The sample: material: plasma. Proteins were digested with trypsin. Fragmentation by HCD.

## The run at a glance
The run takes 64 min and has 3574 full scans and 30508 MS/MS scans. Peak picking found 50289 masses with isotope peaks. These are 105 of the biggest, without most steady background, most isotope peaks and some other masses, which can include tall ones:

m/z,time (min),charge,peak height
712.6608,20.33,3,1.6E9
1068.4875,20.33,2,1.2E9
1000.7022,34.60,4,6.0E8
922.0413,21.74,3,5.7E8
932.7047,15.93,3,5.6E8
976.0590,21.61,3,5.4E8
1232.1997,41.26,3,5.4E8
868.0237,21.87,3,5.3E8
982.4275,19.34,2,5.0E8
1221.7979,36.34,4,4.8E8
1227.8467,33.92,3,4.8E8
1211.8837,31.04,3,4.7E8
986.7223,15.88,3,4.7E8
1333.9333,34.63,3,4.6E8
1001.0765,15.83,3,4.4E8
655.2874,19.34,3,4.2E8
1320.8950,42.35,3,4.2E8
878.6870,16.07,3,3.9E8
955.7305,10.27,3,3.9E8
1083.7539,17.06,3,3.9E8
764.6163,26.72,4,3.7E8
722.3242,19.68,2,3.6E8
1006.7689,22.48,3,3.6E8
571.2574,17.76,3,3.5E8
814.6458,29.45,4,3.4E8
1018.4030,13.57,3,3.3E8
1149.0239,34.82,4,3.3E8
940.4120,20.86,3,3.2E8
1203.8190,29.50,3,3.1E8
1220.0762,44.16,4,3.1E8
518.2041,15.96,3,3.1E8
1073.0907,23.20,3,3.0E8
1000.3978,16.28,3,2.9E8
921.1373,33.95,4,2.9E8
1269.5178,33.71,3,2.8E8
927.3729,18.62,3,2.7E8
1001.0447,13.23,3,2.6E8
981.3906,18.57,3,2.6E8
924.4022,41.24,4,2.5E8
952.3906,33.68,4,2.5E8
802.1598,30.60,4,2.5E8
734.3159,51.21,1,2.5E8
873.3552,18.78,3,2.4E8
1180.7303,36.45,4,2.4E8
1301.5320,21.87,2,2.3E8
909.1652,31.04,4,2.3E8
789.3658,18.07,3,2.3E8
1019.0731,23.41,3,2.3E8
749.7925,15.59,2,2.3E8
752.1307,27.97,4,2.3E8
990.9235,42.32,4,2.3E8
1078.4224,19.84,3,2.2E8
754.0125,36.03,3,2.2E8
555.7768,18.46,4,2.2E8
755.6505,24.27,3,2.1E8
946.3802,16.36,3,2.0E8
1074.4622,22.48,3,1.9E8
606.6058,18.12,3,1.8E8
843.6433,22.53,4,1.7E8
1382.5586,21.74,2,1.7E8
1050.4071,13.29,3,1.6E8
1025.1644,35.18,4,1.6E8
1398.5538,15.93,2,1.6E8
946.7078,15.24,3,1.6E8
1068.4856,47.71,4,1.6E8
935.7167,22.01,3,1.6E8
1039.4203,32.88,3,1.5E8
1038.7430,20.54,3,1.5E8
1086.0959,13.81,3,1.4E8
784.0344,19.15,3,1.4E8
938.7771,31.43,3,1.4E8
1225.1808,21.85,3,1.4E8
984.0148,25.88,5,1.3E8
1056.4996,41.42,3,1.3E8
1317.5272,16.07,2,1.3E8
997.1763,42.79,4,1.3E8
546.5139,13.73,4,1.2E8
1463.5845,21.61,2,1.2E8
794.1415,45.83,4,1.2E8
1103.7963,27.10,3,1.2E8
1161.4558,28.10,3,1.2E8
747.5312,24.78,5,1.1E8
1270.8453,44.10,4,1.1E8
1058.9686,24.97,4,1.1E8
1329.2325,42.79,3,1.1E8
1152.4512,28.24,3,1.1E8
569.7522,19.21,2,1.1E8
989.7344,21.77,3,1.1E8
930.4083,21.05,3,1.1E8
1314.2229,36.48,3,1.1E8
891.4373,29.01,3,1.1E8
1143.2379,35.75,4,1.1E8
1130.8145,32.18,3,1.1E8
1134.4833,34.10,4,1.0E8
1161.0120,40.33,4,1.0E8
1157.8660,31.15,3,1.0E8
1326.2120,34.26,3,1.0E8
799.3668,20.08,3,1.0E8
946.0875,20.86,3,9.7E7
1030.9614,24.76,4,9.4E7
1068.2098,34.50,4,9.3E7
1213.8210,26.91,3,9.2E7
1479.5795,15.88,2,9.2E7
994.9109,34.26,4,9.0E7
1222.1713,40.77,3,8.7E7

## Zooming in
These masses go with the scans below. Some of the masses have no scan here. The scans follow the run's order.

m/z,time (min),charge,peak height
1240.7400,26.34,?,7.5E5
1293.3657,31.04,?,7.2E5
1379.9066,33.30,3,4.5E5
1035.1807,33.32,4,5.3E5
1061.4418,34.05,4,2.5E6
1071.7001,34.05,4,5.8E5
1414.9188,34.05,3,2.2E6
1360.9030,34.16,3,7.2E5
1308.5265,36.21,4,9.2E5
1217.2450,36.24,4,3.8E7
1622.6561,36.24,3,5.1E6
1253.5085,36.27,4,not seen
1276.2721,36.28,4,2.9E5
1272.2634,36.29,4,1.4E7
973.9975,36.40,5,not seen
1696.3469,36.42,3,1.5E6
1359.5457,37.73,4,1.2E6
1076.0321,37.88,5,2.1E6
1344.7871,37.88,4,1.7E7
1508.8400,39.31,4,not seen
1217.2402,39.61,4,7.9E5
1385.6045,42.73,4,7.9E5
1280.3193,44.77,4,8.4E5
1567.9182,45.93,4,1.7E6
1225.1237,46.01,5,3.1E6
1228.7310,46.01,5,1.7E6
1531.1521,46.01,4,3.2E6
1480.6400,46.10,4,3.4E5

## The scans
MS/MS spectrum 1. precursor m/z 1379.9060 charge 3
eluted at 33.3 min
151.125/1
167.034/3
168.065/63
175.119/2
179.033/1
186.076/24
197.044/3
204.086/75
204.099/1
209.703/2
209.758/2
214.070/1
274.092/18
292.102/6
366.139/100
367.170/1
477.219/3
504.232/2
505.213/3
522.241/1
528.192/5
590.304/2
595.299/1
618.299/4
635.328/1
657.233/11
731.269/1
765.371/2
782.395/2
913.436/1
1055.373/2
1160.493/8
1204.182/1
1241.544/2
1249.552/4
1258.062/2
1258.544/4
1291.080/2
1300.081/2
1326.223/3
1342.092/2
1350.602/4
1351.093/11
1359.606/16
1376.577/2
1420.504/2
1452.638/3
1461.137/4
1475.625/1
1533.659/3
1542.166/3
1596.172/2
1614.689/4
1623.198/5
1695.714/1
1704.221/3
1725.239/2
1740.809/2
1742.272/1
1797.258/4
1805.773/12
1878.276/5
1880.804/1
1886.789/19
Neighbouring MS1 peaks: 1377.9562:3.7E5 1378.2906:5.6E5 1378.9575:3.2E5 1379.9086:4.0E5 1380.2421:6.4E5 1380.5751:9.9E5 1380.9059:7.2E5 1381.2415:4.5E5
Assigned peaks: HexNAc-2H2O oxonium at 168.065, y1 at 175.119, HexNAc-H2O oxonium at 186.076, HexNAc oxonium at 204.086, HexHexNAc oxonium at 366.139, b3-H2O at 367.170, b4-H2O at 504.232, b4-NH3 at 505.213, b4 at 522.241, Hex2HexNAc oxonium at 528.192, y4 at 595.299, b5-NH3 at 618.299, b5 at 635.328, b6-NH3 at 765.371, b6 at 782.395, y7 at 913.436, y9 at 1160.493, Y0^2+ at 1258.062, Y1^2+ at 1359.606, y11 at 1376.577, Y2^2+ at 1461.137, y12 at 1475.625, Y3^2+ at 1542.166, Y4^2+ at 1623.198, Y5^2+ at 1704.221, y16 at 1880.804
Likeliest peptide: QQQHLFGSNVTDC[Carbamidomethyl]SGNFC[Carbamidomethyl]LFR plus an N-glycan near 1623 Da; its composition is open
Assignment confidence: 90%

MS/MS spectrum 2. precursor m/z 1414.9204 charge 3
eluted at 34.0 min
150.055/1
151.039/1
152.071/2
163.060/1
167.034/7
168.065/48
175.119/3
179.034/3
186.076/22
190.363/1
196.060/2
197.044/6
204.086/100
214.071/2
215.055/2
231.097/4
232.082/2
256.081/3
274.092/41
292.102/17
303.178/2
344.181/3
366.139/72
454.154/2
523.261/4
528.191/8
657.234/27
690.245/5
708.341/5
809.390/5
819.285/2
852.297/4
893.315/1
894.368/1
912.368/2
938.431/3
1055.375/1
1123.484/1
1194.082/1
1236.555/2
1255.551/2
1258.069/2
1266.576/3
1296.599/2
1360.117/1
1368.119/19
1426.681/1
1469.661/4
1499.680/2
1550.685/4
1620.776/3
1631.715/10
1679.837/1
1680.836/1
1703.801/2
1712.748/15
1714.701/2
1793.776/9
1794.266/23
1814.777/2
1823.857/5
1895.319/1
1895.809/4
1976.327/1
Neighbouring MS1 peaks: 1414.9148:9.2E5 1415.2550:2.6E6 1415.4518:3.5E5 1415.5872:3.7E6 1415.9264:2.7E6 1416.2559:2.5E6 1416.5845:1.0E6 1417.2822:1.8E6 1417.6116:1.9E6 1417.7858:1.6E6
Assigned peaks: HexNAc-2H2O oxonium at 168.065, y1 at 175.119, HexNAc-H2O oxonium at 186.076, HexNAc oxonium at 204.086, b2 at 231.097, NeuAc-H2O oxonium at 274.092, NeuAc oxonium at 292.102, y2 at 303.178, b3 at 344.181, HexHexNAc oxonium at 366.139, y4 at 523.261, Hex2HexNAc oxonium at 528.191, HexHexNAcNeuAc oxonium at 657.234, y6 at 708.341, y7 at 809.390, b8-H2O at 894.368, b8 at 912.368, y8 at 938.431, b12 at 1236.555, Y0^2+ at 1266.576, y11 at 1296.599, Y1^2+ at 1368.119, Y2^2+ at 1469.661, Y3^2+ at 1550.685, y15 at 1620.776, Y4^2+ at 1631.715, Y5^2+ at 1712.748
Likeliest peptide: TELFSSSC[Carbamidomethyl]PGGIMLN[Glycan:HexNAc3Hex5NeuAc1]ETGQGYQR
Assignment confidence: 90%

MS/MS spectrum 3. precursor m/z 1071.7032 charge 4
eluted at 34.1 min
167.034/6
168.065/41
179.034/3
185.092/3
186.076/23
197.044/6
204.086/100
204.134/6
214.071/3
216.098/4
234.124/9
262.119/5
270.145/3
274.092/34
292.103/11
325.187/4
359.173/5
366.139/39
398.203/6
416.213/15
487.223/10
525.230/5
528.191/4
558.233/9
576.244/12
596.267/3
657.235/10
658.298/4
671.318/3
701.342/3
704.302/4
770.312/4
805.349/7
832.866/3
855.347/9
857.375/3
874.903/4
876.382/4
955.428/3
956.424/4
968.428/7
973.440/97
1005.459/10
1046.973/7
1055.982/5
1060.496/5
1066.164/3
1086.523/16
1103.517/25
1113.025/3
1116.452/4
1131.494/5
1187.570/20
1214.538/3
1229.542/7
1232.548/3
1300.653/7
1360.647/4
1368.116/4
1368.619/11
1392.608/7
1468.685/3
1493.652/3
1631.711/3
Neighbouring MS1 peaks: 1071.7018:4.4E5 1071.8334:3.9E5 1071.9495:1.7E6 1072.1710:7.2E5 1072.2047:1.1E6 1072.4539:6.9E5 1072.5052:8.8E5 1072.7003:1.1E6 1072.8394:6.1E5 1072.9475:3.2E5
Assigned peaks: none made
Likeliest peptide: none found

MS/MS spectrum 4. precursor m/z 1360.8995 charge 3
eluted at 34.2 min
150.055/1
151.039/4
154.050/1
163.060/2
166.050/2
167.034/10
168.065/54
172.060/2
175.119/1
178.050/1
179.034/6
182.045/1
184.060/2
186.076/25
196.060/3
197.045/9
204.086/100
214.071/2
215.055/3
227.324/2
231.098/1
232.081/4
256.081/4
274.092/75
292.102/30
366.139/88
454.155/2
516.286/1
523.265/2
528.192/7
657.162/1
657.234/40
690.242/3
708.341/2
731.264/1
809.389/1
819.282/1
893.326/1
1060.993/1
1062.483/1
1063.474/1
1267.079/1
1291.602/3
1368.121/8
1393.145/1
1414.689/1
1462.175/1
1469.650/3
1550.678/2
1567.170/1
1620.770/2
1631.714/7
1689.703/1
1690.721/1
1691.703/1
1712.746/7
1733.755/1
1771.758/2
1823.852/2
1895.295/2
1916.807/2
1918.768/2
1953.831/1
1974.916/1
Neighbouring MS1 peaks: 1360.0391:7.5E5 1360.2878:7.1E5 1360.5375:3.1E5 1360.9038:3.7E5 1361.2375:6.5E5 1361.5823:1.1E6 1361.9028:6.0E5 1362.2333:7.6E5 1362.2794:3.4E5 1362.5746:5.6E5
Assigned peaks: HexNAc-2H2O oxonium at 168.065, y1 at 175.119, HexNAc-H2O oxonium at 186.076, HexNAc oxonium at 204.086, b2 at 231.098, NeuAc-H2O oxonium at 274.092, NeuAc oxonium at 292.102, HexHexNAc oxonium at 366.139, y4 at 523.265, Hex2HexNAc oxonium at 528.192, HexHexNAcNeuAc oxonium at 657.234, y6 at 708.341, y7 at 809.389, Y1^2+ at 1368.121, Y2^2+ at 1469.650, Y3^2+ at 1550.678, y15 at 1620.770, Y4^2+ at 1631.714, Y5^2+ at 1712.746
Likeliest peptide: TELFSSSC[Carbamidomethyl]PGGIMLN[Glycan:HexNAc3Hex4NeuAc1]ETGQGYQR
Assignment confidence: 90%

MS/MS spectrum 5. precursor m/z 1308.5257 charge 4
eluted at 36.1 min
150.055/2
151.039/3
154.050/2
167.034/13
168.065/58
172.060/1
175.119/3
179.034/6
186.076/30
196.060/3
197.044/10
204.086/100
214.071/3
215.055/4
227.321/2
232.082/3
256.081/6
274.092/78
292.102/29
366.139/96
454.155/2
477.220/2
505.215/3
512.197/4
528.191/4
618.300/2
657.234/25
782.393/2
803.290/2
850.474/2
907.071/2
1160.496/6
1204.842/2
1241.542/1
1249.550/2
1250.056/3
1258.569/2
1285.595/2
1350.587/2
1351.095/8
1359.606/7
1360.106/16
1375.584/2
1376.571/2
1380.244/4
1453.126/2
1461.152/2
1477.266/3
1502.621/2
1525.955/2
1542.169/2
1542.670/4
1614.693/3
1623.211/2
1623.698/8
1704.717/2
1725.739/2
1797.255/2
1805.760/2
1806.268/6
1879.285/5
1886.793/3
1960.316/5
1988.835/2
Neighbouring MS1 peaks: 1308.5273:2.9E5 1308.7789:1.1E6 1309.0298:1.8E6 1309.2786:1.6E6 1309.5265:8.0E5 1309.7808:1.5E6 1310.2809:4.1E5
Assigned peaks: HexNAc-2H2O oxonium at 168.065, y1 at 175.119, HexNAc-H2O oxonium at 186.076, HexNAc oxonium at 204.086, NeuAc-H2O oxonium at 274.092, NeuAc oxonium at 292.102, HexHexNAc oxonium at 366.139, b4-NH3 at 505.215, HexHexNAcFuc oxonium at 512.197, Hex2HexNAc oxonium at 528.191, b5-NH3 at 618.300, HexHexNAcNeuAc oxonium at 657.234, b6 at 782.393, y9 at 1160.496, Y1^2+ at 1359.606, Y1^2+ M+1 at 1360.106, y11 at 1376.571, Y2^2+ at 1461.152, Y3^2+ at 1542.169, Y3^2+ M+1 at 1542.670, Y4^2+ at 1623.211, Y4^2+ M+1 at 1623.698
Likeliest peptide: QQQHLFGSNVTDC[Carbamidomethyl]SGNFC[Carbamidomethyl]LFR plus an N-glycan of composition HexNAc5Hex6Fuc1NeuAc2 (+2715.963 Da), site not determined
Assignment confidence: 90%

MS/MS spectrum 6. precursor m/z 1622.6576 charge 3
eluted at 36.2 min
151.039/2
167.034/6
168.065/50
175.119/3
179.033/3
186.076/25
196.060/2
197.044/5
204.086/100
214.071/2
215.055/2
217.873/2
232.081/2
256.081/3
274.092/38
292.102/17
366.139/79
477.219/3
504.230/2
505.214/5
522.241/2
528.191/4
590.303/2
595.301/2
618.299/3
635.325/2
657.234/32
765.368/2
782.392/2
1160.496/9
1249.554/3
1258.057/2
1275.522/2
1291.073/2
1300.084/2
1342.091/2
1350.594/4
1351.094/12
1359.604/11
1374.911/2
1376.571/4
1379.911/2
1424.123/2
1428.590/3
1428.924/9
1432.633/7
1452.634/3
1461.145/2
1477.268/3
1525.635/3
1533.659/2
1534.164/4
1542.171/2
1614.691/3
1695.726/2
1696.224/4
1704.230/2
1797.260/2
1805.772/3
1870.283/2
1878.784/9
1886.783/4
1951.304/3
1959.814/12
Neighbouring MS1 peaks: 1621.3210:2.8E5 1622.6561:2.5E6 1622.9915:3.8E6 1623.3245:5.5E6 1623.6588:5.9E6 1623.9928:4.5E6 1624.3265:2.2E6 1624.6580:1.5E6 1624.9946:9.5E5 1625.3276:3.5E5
Assigned peaks: HexNAc-2H2O oxonium at 168.065, y1 at 175.119, HexNAc-H2O oxonium at 186.076, HexNAc oxonium at 204.086, NeuAc-H2O oxonium at 274.092, NeuAc oxonium at 292.102, HexHexNAc oxonium at 366.139, b4-H2O at 504.230, b4-NH3 at 505.214, b4 at 522.241, Hex2HexNAc oxonium at 528.191, y4 at 595.301, b5-NH3 at 618.299, b5 at 635.325, HexHexNAcNeuAc oxonium at 657.234, b6-NH3 at 765.368, b6 at 782.392, y9 at 1160.496, Y0^2+ at 1258.057, y10 at 1275.522, Y1^2+ at 1359.604, y11 at 1376.571, Y1+Fuc^2+ at 1432.633, Y2^2+ at 1461.145, Y2+Fuc^2+ at 1534.164, Y3^2+ at 1542.171, Y5^2+ at 1704.230
Likeliest peptide: QQQHLFGSNVTDC[Carbamidomethyl]SGNFC[Carbamidomethyl]LFR with an N-glycan of composition HexNAc4Hex5Fuc1NeuAc2 (+2350.830 Da); the site is not settled
Assignment confidence: 90%

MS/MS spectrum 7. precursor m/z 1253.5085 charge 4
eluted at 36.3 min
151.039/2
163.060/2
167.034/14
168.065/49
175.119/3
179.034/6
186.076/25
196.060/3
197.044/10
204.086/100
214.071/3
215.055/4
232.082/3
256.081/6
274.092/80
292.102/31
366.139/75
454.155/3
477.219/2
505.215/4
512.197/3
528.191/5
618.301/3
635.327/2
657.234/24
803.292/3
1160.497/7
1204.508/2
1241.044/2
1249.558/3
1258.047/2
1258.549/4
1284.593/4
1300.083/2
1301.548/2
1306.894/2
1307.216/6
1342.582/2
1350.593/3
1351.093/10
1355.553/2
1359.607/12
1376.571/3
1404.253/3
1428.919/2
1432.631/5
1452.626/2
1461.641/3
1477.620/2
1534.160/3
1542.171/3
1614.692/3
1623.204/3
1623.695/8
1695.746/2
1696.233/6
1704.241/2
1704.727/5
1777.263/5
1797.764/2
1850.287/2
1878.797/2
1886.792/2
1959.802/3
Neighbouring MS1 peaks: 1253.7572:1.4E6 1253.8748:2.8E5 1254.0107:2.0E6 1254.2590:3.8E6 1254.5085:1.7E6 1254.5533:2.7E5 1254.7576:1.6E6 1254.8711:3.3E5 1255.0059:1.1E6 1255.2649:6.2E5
Assigned peaks: HexNAc-2H2O oxonium at 168.065, y1 at 175.119, HexNAc-H2O oxonium at 186.076, HexNAc oxonium at 204.086, NeuAc-H2O oxonium at 274.092, NeuAc oxonium at 292.102, HexHexNAc oxonium at 366.139, b4-NH3 at 505.215, Hex2HexNAc oxonium at 528.191, b5-NH3 at 618.301, b5 at 635.327, HexHexNAcNeuAc oxonium at 657.234, y9 at 1160.497, Y0^2+ at 1258.047, Y0^2+ M+1 at 1258.549, Y1^2+ at 1359.607, y11 at 1376.571, Y3^2+ at 1542.171, Y4^2+ at 1623.204, Y4^2+ M+1 at 1623.695, Y5^2+ at 1704.241
Likeliest peptide: QQQHLFGSNVTDC[Carbamidomethyl]SGNFC[Carbamidomethyl]LFR with an N-glycan of about 2496 Da, composition not settled
Assignment confidence: 90%

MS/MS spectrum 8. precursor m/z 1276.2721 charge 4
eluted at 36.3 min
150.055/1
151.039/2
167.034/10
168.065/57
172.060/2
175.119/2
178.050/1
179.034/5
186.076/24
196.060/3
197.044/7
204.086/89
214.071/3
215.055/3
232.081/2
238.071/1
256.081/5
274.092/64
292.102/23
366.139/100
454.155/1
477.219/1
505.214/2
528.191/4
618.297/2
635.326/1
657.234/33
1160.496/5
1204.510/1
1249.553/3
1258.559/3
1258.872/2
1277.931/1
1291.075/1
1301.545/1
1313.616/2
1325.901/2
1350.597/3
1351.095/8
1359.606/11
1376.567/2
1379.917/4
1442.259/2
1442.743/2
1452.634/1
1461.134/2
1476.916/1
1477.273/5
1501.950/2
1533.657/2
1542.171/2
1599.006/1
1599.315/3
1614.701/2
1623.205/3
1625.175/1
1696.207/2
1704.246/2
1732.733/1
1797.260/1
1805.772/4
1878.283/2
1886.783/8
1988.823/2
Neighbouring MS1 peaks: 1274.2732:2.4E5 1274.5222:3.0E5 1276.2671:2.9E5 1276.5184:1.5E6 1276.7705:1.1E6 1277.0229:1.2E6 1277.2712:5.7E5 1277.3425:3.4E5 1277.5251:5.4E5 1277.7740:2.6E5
Assigned peaks: HexNAc-2H2O oxonium at 168.065, y1 at 175.119, HexNAc-H2O oxonium at 186.076, HexNAc oxonium at 204.086, NeuAc-H2O oxonium at 274.092, NeuAc oxonium at 292.102, HexHexNAc oxonium at 366.139, b4-NH3 at 505.214, Hex2HexNAc oxonium at 528.191, b5-NH3 at 618.297, b5 at 635.326, HexHexNAcNeuAc oxonium at 657.234, y9 at 1160.496, Y1^2+ at 1359.606, y11 at 1376.567, Y2^2+ at 1461.134, Y3^2+ at 1542.171, Y4^2+ at 1623.205, Y5^2+ at 1704.246
Likeliest peptide: QQQHLFGSNVTDC[Carbamidomethyl]SGNFC[Carbamidomethyl]LFR, glycosylated (about 2587 Da of glycan, composition uncertain)
Assignment confidence: 90%

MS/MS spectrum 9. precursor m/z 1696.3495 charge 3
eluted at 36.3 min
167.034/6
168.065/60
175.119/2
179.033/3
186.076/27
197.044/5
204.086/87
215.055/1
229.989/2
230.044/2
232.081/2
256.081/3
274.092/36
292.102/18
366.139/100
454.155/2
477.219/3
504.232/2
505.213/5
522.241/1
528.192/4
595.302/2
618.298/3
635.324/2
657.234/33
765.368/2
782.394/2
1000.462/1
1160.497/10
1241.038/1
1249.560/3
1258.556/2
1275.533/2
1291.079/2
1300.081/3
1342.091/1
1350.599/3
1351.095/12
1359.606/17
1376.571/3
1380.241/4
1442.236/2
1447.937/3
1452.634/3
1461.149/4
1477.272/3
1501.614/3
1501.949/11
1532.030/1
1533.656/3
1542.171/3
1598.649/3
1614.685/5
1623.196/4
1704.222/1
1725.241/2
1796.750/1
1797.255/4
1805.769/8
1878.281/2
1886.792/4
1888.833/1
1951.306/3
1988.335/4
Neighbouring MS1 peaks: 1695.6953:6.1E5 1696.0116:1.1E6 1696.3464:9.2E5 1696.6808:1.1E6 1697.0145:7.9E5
Assigned peaks: none made
Likeliest peptide: no reliable match

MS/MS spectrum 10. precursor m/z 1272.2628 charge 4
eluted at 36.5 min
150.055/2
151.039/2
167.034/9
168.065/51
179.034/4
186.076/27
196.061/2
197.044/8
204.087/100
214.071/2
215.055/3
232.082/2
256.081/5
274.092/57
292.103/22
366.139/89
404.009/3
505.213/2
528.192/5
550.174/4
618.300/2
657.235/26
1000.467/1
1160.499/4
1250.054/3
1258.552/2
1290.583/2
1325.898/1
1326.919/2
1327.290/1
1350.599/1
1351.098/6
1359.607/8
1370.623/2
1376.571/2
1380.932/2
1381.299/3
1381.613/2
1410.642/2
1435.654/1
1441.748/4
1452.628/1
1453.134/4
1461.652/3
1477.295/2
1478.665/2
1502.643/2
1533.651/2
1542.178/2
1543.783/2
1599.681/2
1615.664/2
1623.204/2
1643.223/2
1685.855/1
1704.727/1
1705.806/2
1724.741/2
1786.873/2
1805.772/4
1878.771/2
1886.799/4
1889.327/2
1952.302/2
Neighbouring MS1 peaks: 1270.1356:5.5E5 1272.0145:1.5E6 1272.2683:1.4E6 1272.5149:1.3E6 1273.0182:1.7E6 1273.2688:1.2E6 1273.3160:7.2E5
Assigned peaks: none made
Likeliest peptide: no peptide assigned

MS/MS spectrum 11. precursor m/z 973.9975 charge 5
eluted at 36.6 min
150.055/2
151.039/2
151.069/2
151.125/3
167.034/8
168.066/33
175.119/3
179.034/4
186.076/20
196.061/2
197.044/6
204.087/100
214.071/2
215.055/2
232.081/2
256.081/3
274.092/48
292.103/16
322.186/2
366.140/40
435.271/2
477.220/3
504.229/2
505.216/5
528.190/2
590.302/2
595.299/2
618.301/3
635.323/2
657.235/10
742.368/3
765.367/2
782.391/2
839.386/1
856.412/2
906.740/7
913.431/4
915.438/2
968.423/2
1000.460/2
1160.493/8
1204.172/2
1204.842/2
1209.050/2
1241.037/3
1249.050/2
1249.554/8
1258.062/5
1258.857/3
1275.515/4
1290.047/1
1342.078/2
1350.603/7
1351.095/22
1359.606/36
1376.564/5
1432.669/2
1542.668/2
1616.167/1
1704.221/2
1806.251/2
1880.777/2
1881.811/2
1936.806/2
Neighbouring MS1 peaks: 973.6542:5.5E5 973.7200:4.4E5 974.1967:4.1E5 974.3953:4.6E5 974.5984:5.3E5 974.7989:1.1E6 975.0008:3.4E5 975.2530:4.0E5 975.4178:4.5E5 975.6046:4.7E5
Assigned peaks: HexNAc-2H2O oxonium at 168.066, y1 at 175.119, HexNAc-H2O oxonium at 186.076, HexNAc oxonium at 204.087, NeuAc-H2O oxonium at 274.092, NeuAc oxonium at 292.103, y2 at 322.186, HexHexNAc oxonium at 366.140, y3 at 435.271, b4-H2O at 504.229, b4-NH3 at 505.216, Hex2HexNAc oxonium at 528.190, y4 at 595.299, b5-NH3 at 618.301, b5 at 635.323, HexHexNAcNeuAc oxonium at 657.235, y5 at 742.368, b6-NH3 at 765.367, b6 at 782.391, y6-NH3 at 839.386, y6 at 856.412, Y1^3+ at 906.740, y7 at 913.431, y8 at 1000.460, y9 at 1160.493, Y0^2+ at 1258.062, y10 at 1275.515, Y1^2+ at 1359.606, y11 at 1376.564, Y5^2+ at 1704.221
Likeliest peptide: QQQHLFGSNVTDC[Carbamidomethyl]SGNFC[Carbamidomethyl]LFR + an N-glycan of composition HexNAc4Hex5Fuc1NeuAc2 (+2350.830 Da) (site open)
Assignment confidence: 90%

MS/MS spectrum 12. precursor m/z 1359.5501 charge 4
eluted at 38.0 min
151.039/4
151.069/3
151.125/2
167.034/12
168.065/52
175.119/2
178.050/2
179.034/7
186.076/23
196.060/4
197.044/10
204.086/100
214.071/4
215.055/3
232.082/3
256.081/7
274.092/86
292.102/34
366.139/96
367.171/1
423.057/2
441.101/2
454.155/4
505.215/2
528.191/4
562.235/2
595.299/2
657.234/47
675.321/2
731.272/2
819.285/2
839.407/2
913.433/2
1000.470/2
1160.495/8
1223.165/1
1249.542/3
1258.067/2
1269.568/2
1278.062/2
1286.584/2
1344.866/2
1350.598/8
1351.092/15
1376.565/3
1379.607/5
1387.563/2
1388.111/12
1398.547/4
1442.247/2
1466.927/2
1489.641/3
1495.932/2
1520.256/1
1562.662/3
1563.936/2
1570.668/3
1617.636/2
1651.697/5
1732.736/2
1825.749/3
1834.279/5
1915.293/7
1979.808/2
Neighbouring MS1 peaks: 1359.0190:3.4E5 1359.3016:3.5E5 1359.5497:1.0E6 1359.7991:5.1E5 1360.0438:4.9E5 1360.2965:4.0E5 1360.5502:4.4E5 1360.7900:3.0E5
Assigned peaks: none made
Likeliest peptide: not identified

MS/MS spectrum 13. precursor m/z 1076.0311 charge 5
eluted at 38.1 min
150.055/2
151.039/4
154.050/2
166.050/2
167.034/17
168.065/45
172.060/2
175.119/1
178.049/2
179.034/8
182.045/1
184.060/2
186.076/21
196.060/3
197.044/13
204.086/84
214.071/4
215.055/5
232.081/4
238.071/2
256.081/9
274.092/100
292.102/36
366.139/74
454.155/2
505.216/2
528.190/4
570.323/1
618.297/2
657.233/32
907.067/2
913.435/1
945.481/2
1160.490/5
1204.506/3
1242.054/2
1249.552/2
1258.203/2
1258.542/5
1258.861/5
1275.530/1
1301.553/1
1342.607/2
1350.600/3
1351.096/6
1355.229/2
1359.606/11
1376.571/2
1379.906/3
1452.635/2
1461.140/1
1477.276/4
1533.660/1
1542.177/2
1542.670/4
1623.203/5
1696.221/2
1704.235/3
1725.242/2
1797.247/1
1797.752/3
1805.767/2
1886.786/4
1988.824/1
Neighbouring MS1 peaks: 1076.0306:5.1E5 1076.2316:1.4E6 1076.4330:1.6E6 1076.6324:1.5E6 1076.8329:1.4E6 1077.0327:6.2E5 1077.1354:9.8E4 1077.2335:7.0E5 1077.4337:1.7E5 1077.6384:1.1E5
Assigned peaks: HexNAc-2H2O oxonium at 168.065, y1 at 175.119, HexNAc-H2O oxonium at 186.076, HexNAc oxonium at 204.086, NeuAc-H2O oxonium at 274.092, NeuAc oxonium at 292.102, HexHexNAc oxonium at 366.139, b4-NH3 at 505.216, Hex2HexNAc oxonium at 528.190, b5-NH3 at 618.297, HexHexNAcNeuAc oxonium at 657.233, y7 at 913.435, y9 at 1160.490, y10 at 1275.530, Y1^2+ at 1359.606, y11 at 1376.571, Y2^2+ at 1461.140, Y3^2+ at 1542.177, Y3^2+ M+1 at 1542.670, Y4^2+ at 1623.203, Y5^2+ at 1704.235
Likeliest peptide: QQQHLFGSNVTDC[Carbamidomethyl]SGNFC[Carbamidomethyl]LFR with an N-glycan of composition HexNAc5Hex6NeuAc3 (+2861.000 Da); the site is not settled
Assignment confidence: 90%

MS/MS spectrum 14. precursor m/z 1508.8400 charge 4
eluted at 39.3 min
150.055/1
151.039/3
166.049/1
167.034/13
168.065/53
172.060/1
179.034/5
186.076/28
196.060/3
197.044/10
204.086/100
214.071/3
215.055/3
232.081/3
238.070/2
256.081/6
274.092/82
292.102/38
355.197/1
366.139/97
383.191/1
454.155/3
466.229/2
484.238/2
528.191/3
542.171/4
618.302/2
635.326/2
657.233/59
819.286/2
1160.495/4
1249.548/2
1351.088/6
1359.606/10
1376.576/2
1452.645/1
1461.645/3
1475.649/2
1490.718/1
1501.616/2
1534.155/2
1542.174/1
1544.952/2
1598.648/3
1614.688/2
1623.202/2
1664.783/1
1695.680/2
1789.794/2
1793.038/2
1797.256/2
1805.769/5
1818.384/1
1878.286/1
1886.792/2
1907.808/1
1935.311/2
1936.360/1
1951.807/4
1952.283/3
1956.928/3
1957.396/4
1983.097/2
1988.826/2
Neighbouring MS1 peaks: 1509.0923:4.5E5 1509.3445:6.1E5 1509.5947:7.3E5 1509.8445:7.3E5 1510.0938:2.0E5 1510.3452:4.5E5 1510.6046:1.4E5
Assigned peaks: HexNAc-2H2O oxonium at 168.065, HexNAc-H2O oxonium at 186.076, HexNAc oxonium at 204.086, NeuAc-H2O oxonium at 274.092, NeuAc oxonium at 292.102, HexHexNAc oxonium at 366.139, b6-NH3^2+ at 383.191, Hex2HexNAc oxonium at 528.191, b5-NH3 at 618.302, b5 at 635.326, HexHexNAcNeuAc oxonium at 657.233, y9 at 1160.495, Y1^2+ at 1359.606, y11 at 1376.576, y12 at 1475.649, Y3^2+ at 1542.174, Y4^2+ at 1623.202
Likeliest peptide: QQQHLFGSNVTDC[Carbamidomethyl]SGNFC[Carbamidomethyl]LFR plus an N-glycan of composition HexNAc6Hex7NeuAc4 (+3517.228 Da), site not determined
Assignment confidence: 90%

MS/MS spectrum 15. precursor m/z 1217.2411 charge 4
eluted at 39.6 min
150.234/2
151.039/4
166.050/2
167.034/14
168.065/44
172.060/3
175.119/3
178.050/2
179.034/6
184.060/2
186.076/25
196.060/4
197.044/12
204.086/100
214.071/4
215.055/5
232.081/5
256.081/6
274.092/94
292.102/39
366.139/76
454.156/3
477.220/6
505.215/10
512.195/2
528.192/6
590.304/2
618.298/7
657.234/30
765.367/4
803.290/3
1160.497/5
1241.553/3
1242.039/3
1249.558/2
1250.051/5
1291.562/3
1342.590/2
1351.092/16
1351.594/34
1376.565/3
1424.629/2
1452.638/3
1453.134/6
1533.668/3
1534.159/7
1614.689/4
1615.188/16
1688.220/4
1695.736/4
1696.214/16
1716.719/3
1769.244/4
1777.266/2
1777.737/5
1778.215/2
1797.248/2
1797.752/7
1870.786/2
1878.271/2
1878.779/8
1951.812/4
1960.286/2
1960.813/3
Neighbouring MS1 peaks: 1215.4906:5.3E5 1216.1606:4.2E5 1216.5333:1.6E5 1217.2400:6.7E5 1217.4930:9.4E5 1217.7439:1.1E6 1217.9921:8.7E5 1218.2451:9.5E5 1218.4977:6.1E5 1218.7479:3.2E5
Assigned peaks: none made
Likeliest peptide: unknown

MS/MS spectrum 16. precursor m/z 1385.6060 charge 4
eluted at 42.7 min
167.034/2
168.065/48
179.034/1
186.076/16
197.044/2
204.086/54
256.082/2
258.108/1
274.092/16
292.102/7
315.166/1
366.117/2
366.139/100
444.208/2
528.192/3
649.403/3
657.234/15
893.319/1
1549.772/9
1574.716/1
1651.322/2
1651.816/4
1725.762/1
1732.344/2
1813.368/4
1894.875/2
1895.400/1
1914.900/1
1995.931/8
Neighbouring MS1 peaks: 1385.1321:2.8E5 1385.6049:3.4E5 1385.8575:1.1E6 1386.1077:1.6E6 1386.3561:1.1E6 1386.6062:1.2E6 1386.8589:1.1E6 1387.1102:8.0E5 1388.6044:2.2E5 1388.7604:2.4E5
Assigned peaks: none made
Likeliest peptide: none found

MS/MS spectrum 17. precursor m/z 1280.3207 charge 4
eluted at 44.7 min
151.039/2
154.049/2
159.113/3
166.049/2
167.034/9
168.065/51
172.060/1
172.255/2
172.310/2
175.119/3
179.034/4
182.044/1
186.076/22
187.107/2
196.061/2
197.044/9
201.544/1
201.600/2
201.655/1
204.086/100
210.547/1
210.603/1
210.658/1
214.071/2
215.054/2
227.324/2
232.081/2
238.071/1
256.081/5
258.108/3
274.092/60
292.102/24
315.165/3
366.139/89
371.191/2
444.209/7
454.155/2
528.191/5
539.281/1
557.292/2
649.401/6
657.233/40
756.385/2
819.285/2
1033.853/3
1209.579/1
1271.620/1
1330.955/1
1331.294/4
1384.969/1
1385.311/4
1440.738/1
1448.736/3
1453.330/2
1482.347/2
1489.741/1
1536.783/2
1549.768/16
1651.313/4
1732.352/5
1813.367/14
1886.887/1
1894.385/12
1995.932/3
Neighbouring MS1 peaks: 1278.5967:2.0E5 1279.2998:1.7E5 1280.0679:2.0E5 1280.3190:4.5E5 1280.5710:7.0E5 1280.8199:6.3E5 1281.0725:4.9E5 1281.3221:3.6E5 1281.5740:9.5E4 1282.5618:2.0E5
Assigned peaks: a2 at 159.113, HexNAc-2H2O oxonium at 168.065, y1 at 175.119, HexNAc-H2O oxonium at 186.076, b2 at 187.107, HexNAc oxonium at 204.086, int. QE at 258.108, b3 at 315.165, HexHexNAc oxonium at 366.139, int. QEI at 371.191, b4 at 444.209, Hex2HexNAc oxonium at 528.191, b5-H2O at 539.281, b5 at 557.292, y5 at 649.401, b7 at 756.385, Y1^2+ at 1549.768, Y2^2+ at 1651.313, Y3^2+ at 1732.352, Y4^2+ at 1813.367, Y5^2+ at 1894.385
Likeliest peptide: SVQEIQATFFYFTPNKTEDTIFLR with an N-glycan of about 2223 Da, composition not settled
Assignment confidence: 90%

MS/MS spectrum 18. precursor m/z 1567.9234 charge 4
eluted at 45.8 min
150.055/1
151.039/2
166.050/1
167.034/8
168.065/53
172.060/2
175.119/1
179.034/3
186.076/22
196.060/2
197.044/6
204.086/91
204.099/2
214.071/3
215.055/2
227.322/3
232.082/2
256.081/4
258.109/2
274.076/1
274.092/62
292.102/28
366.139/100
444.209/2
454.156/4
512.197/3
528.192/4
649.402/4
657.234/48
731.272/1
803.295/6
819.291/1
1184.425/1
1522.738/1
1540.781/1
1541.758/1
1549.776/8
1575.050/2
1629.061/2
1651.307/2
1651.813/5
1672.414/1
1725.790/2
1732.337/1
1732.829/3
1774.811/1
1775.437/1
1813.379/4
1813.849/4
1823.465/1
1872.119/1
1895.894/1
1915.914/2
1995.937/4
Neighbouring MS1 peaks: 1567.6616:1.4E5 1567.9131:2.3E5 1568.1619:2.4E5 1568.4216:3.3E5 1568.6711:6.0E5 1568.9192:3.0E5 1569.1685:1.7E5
Assigned peaks: none made
Likeliest peptide: unassigned

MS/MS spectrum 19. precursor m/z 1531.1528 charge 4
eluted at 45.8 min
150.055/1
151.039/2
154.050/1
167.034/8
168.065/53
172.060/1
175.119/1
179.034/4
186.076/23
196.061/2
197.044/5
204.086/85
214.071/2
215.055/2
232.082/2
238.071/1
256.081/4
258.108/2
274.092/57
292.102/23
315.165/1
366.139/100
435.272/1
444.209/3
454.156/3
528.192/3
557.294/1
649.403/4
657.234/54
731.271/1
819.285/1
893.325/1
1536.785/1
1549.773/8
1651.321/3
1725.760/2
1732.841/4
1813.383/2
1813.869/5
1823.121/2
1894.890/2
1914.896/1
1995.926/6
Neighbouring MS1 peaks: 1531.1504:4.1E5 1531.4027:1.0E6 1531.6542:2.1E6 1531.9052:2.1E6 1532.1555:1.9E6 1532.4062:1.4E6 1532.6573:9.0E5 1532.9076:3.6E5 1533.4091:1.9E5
Assigned peaks: HexNAc-2H2O oxonium at 168.065, y1 at 175.119, HexNAc-H2O oxonium at 186.076, HexNAc oxonium at 204.086, int. QE at 258.108, NeuAc-H2O oxonium at 274.092, NeuAc oxonium at 292.102, b3 at 315.165, HexHexNAc oxonium at 366.139, y3 at 435.272, b4 at 444.209, Hex2HexNAc oxonium at 528.192, b5 at 557.294, y5 at 649.403, HexHexNAcNeuAc oxonium at 657.234, Y1^2+ at 1549.773, Y2^2+ at 1651.321
Likeliest peptide: SVQEIQATFFYFTPN[Glycan:HexNAc6Hex7NeuAc3]KTEDTIFLR
Assignment confidence: 90%

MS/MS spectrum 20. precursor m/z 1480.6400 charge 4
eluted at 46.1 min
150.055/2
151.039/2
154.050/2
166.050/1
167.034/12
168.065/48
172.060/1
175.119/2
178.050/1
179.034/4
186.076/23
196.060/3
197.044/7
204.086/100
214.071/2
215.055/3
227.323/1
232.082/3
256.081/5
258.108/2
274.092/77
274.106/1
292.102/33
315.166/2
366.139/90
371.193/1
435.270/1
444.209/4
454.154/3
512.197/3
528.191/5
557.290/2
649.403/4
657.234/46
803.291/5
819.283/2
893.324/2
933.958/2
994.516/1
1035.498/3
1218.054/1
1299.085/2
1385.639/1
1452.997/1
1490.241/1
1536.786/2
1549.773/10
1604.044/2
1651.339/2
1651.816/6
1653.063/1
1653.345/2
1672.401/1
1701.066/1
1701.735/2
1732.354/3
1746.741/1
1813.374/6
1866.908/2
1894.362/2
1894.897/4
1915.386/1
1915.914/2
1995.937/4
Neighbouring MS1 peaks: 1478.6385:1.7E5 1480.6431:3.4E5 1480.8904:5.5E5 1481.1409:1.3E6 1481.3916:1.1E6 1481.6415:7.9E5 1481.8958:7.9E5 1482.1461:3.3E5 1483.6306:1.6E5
Assigned peaks: HexNAc-2H2O oxonium at 168.065, y1 at 175.119, HexNAc-H2O oxonium at 186.076, HexNAc oxonium at 204.086, int. QE at 258.108, NeuAc-H2O oxonium at 274.092, NeuAc oxonium at 292.102, b3 at 315.166, HexHexNAc oxonium at 366.139, int. QEI at 371.193, y3 at 435.270, b4 at 444.209, HexHexNAcFuc oxonium at 512.197, Hex2HexNAc oxonium at 528.191, b5 at 557.290, y5 at 649.403, HexHexNAcNeuAc oxonium at 657.234, y8 at 994.516, Y1^2+ at 1549.773, Y4^2+ at 1813.374
Likeliest peptide: SVQEIQATFFYFTPNKTEDTIFLR with an N-glycan of about 3024 Da, composition not settled
Assignment confidence: 90%

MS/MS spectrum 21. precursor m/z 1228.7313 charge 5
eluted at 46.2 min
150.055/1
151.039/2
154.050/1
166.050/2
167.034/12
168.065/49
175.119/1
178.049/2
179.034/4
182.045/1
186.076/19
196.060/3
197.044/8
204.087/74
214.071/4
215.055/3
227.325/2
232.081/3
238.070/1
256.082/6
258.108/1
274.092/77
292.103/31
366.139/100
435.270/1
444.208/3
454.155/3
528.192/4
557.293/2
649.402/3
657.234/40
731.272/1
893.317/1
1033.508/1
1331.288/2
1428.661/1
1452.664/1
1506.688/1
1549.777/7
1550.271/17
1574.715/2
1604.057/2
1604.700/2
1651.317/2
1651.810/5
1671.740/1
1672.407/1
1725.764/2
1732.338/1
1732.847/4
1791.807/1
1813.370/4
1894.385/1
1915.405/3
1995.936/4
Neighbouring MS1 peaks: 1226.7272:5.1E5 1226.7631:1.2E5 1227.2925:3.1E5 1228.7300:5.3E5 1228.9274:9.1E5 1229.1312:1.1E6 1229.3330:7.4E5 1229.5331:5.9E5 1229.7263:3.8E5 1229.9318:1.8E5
Assigned peaks: HexNAc-2H2O oxonium at 168.065, y1 at 175.119, HexNAc-H2O oxonium at 186.076, HexNAc oxonium at 204.087, int. QE at 258.108, NeuAc-H2O oxonium at 274.092, NeuAc oxonium at 292.103, HexHexNAc oxonium at 366.139, y3 at 435.270, b4 at 444.208, Hex2HexNAc oxonium at 528.192, b5 at 557.293, y5 at 649.402, HexHexNAcNeuAc oxonium at 657.234, Y1^3+ at 1033.508, Y1^2+ at 1549.777, Y1^2+ M+1 at 1550.271, Y2^2+ at 1651.317, Y2^2+ M+1 at 1651.810, Y3^2+ at 1732.338, Y3^2+ M+1 at 1732.847, Y4^2+ at 1813.370, Y5^2+ at 1894.385
Likeliest peptide: SVQEIQATFFYFTPNKTEDTIFLR, glycosylated (about 3244 Da of glycan, composition uncertain)
Assignment confidence: 90%

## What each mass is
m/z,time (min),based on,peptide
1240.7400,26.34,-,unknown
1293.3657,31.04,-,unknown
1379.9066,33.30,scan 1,"QQQHLFGSNVTDC[Carbamidomethyl]SGNFC[Carbamidomethyl]LFR with an N-glycan of about 1623 Da, composition not settled"
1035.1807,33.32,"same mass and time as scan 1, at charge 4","QQQHLFGSNVTDC[Carbamidomethyl]SGNFC[Carbamidomethyl]LFR with an N-glycan of about 1623 Da, composition not settled"
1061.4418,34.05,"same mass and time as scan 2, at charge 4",TELFSSSC[Carbamidomethyl]PGGIMLN[Glycan:HexNAc3Hex5NeuAc1]ETGQGYQR
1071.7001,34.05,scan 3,unknown
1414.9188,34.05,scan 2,TELFSSSC[Carbamidomethyl]PGGIMLN[Glycan:HexNAc3Hex5NeuAc1]ETGQGYQR
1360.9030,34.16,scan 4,TELFSSSC[Carbamidomethyl]PGGIMLN[Glycan:HexNAc3Hex4NeuAc1]ETGQGYQR
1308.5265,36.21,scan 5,"QQQHLFGSNVTDC[Carbamidomethyl]SGNFC[Carbamidomethyl]LFR plus an N-glycan of composition HexNAc5Hex6Fuc1NeuAc2 (+2715.963 Da), site not determined"
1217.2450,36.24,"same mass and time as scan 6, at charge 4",QQQHLFGSNVTDC[Carbamidomethyl]SGNFC[Carbamidomethyl]LFR with an N-glycan of composition HexNAc4Hex5Fuc1NeuAc2 (+2350.830 Da) (unlocalised)
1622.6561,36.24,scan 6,"QQQHLFGSNVTDC[Carbamidomethyl]SGNFC[Carbamidomethyl]LFR, carrying an N-glycan of composition HexNAc4Hex5Fuc1NeuAc2 (+2350.830 Da) at an undetermined site"
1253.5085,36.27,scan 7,"QQQHLFGSNVTDC[Carbamidomethyl]SGNFC[Carbamidomethyl]LFR, glycosylated (about 2496 Da of glycan, composition uncertain)"
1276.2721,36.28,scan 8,QQQHLFGSNVTDC[Carbamidomethyl]SGNFC[Carbamidomethyl]LFR carrying about 2587 Da of N-glycan of unsettled composition
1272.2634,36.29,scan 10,unknown
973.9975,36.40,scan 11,"QQQHLFGSNVTDC[Carbamidomethyl]SGNFC[Carbamidomethyl]LFR, carrying an N-glycan of composition HexNAc4Hex5Fuc1NeuAc2 (+2350.830 Da) at an undetermined site"
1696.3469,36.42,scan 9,unknown
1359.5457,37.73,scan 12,unknown
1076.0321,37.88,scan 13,"QQQHLFGSNVTDC[Carbamidomethyl]SGNFC[Carbamidomethyl]LFR plus an N-glycan of composition HexNAc5Hex6NeuAc3 (+2861.000 Da), site not determined"
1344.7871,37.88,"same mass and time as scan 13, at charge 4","QQQHLFGSNVTDC[Carbamidomethyl]SGNFC[Carbamidomethyl]LFR plus an N-glycan of composition HexNAc5Hex6NeuAc3 (+2861.000 Da), site not determined"
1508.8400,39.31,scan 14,"QQQHLFGSNVTDC[Carbamidomethyl]SGNFC[Carbamidomethyl]LFR, carrying an N-glycan of composition HexNAc6Hex7NeuAc4 (+3517.228 Da) at an undetermined site"
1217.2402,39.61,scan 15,unknown
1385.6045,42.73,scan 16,unknown
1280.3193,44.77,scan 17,SVQEIQATFFYFTPNKTEDTIFLR plus an N-glycan near 2223 Da; its composition is open
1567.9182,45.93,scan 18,unknown
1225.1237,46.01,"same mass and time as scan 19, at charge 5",SVQEIQATFFYFTPN[Glycan:HexNAc6Hex7NeuAc3]KTEDTIFLR
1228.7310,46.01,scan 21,"SVQEIQATFFYFTPNKTEDTIFLR with an N-glycan of about 3244 Da, composition not settled"
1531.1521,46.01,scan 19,SVQEIQATFFYFTPN[Glycan:HexNAc6Hex7NeuAc3]KTEDTIFLR
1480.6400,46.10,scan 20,SVQEIQATFFYFTPNKTEDTIFLR plus an N-glycan near 3024 Da; its composition is open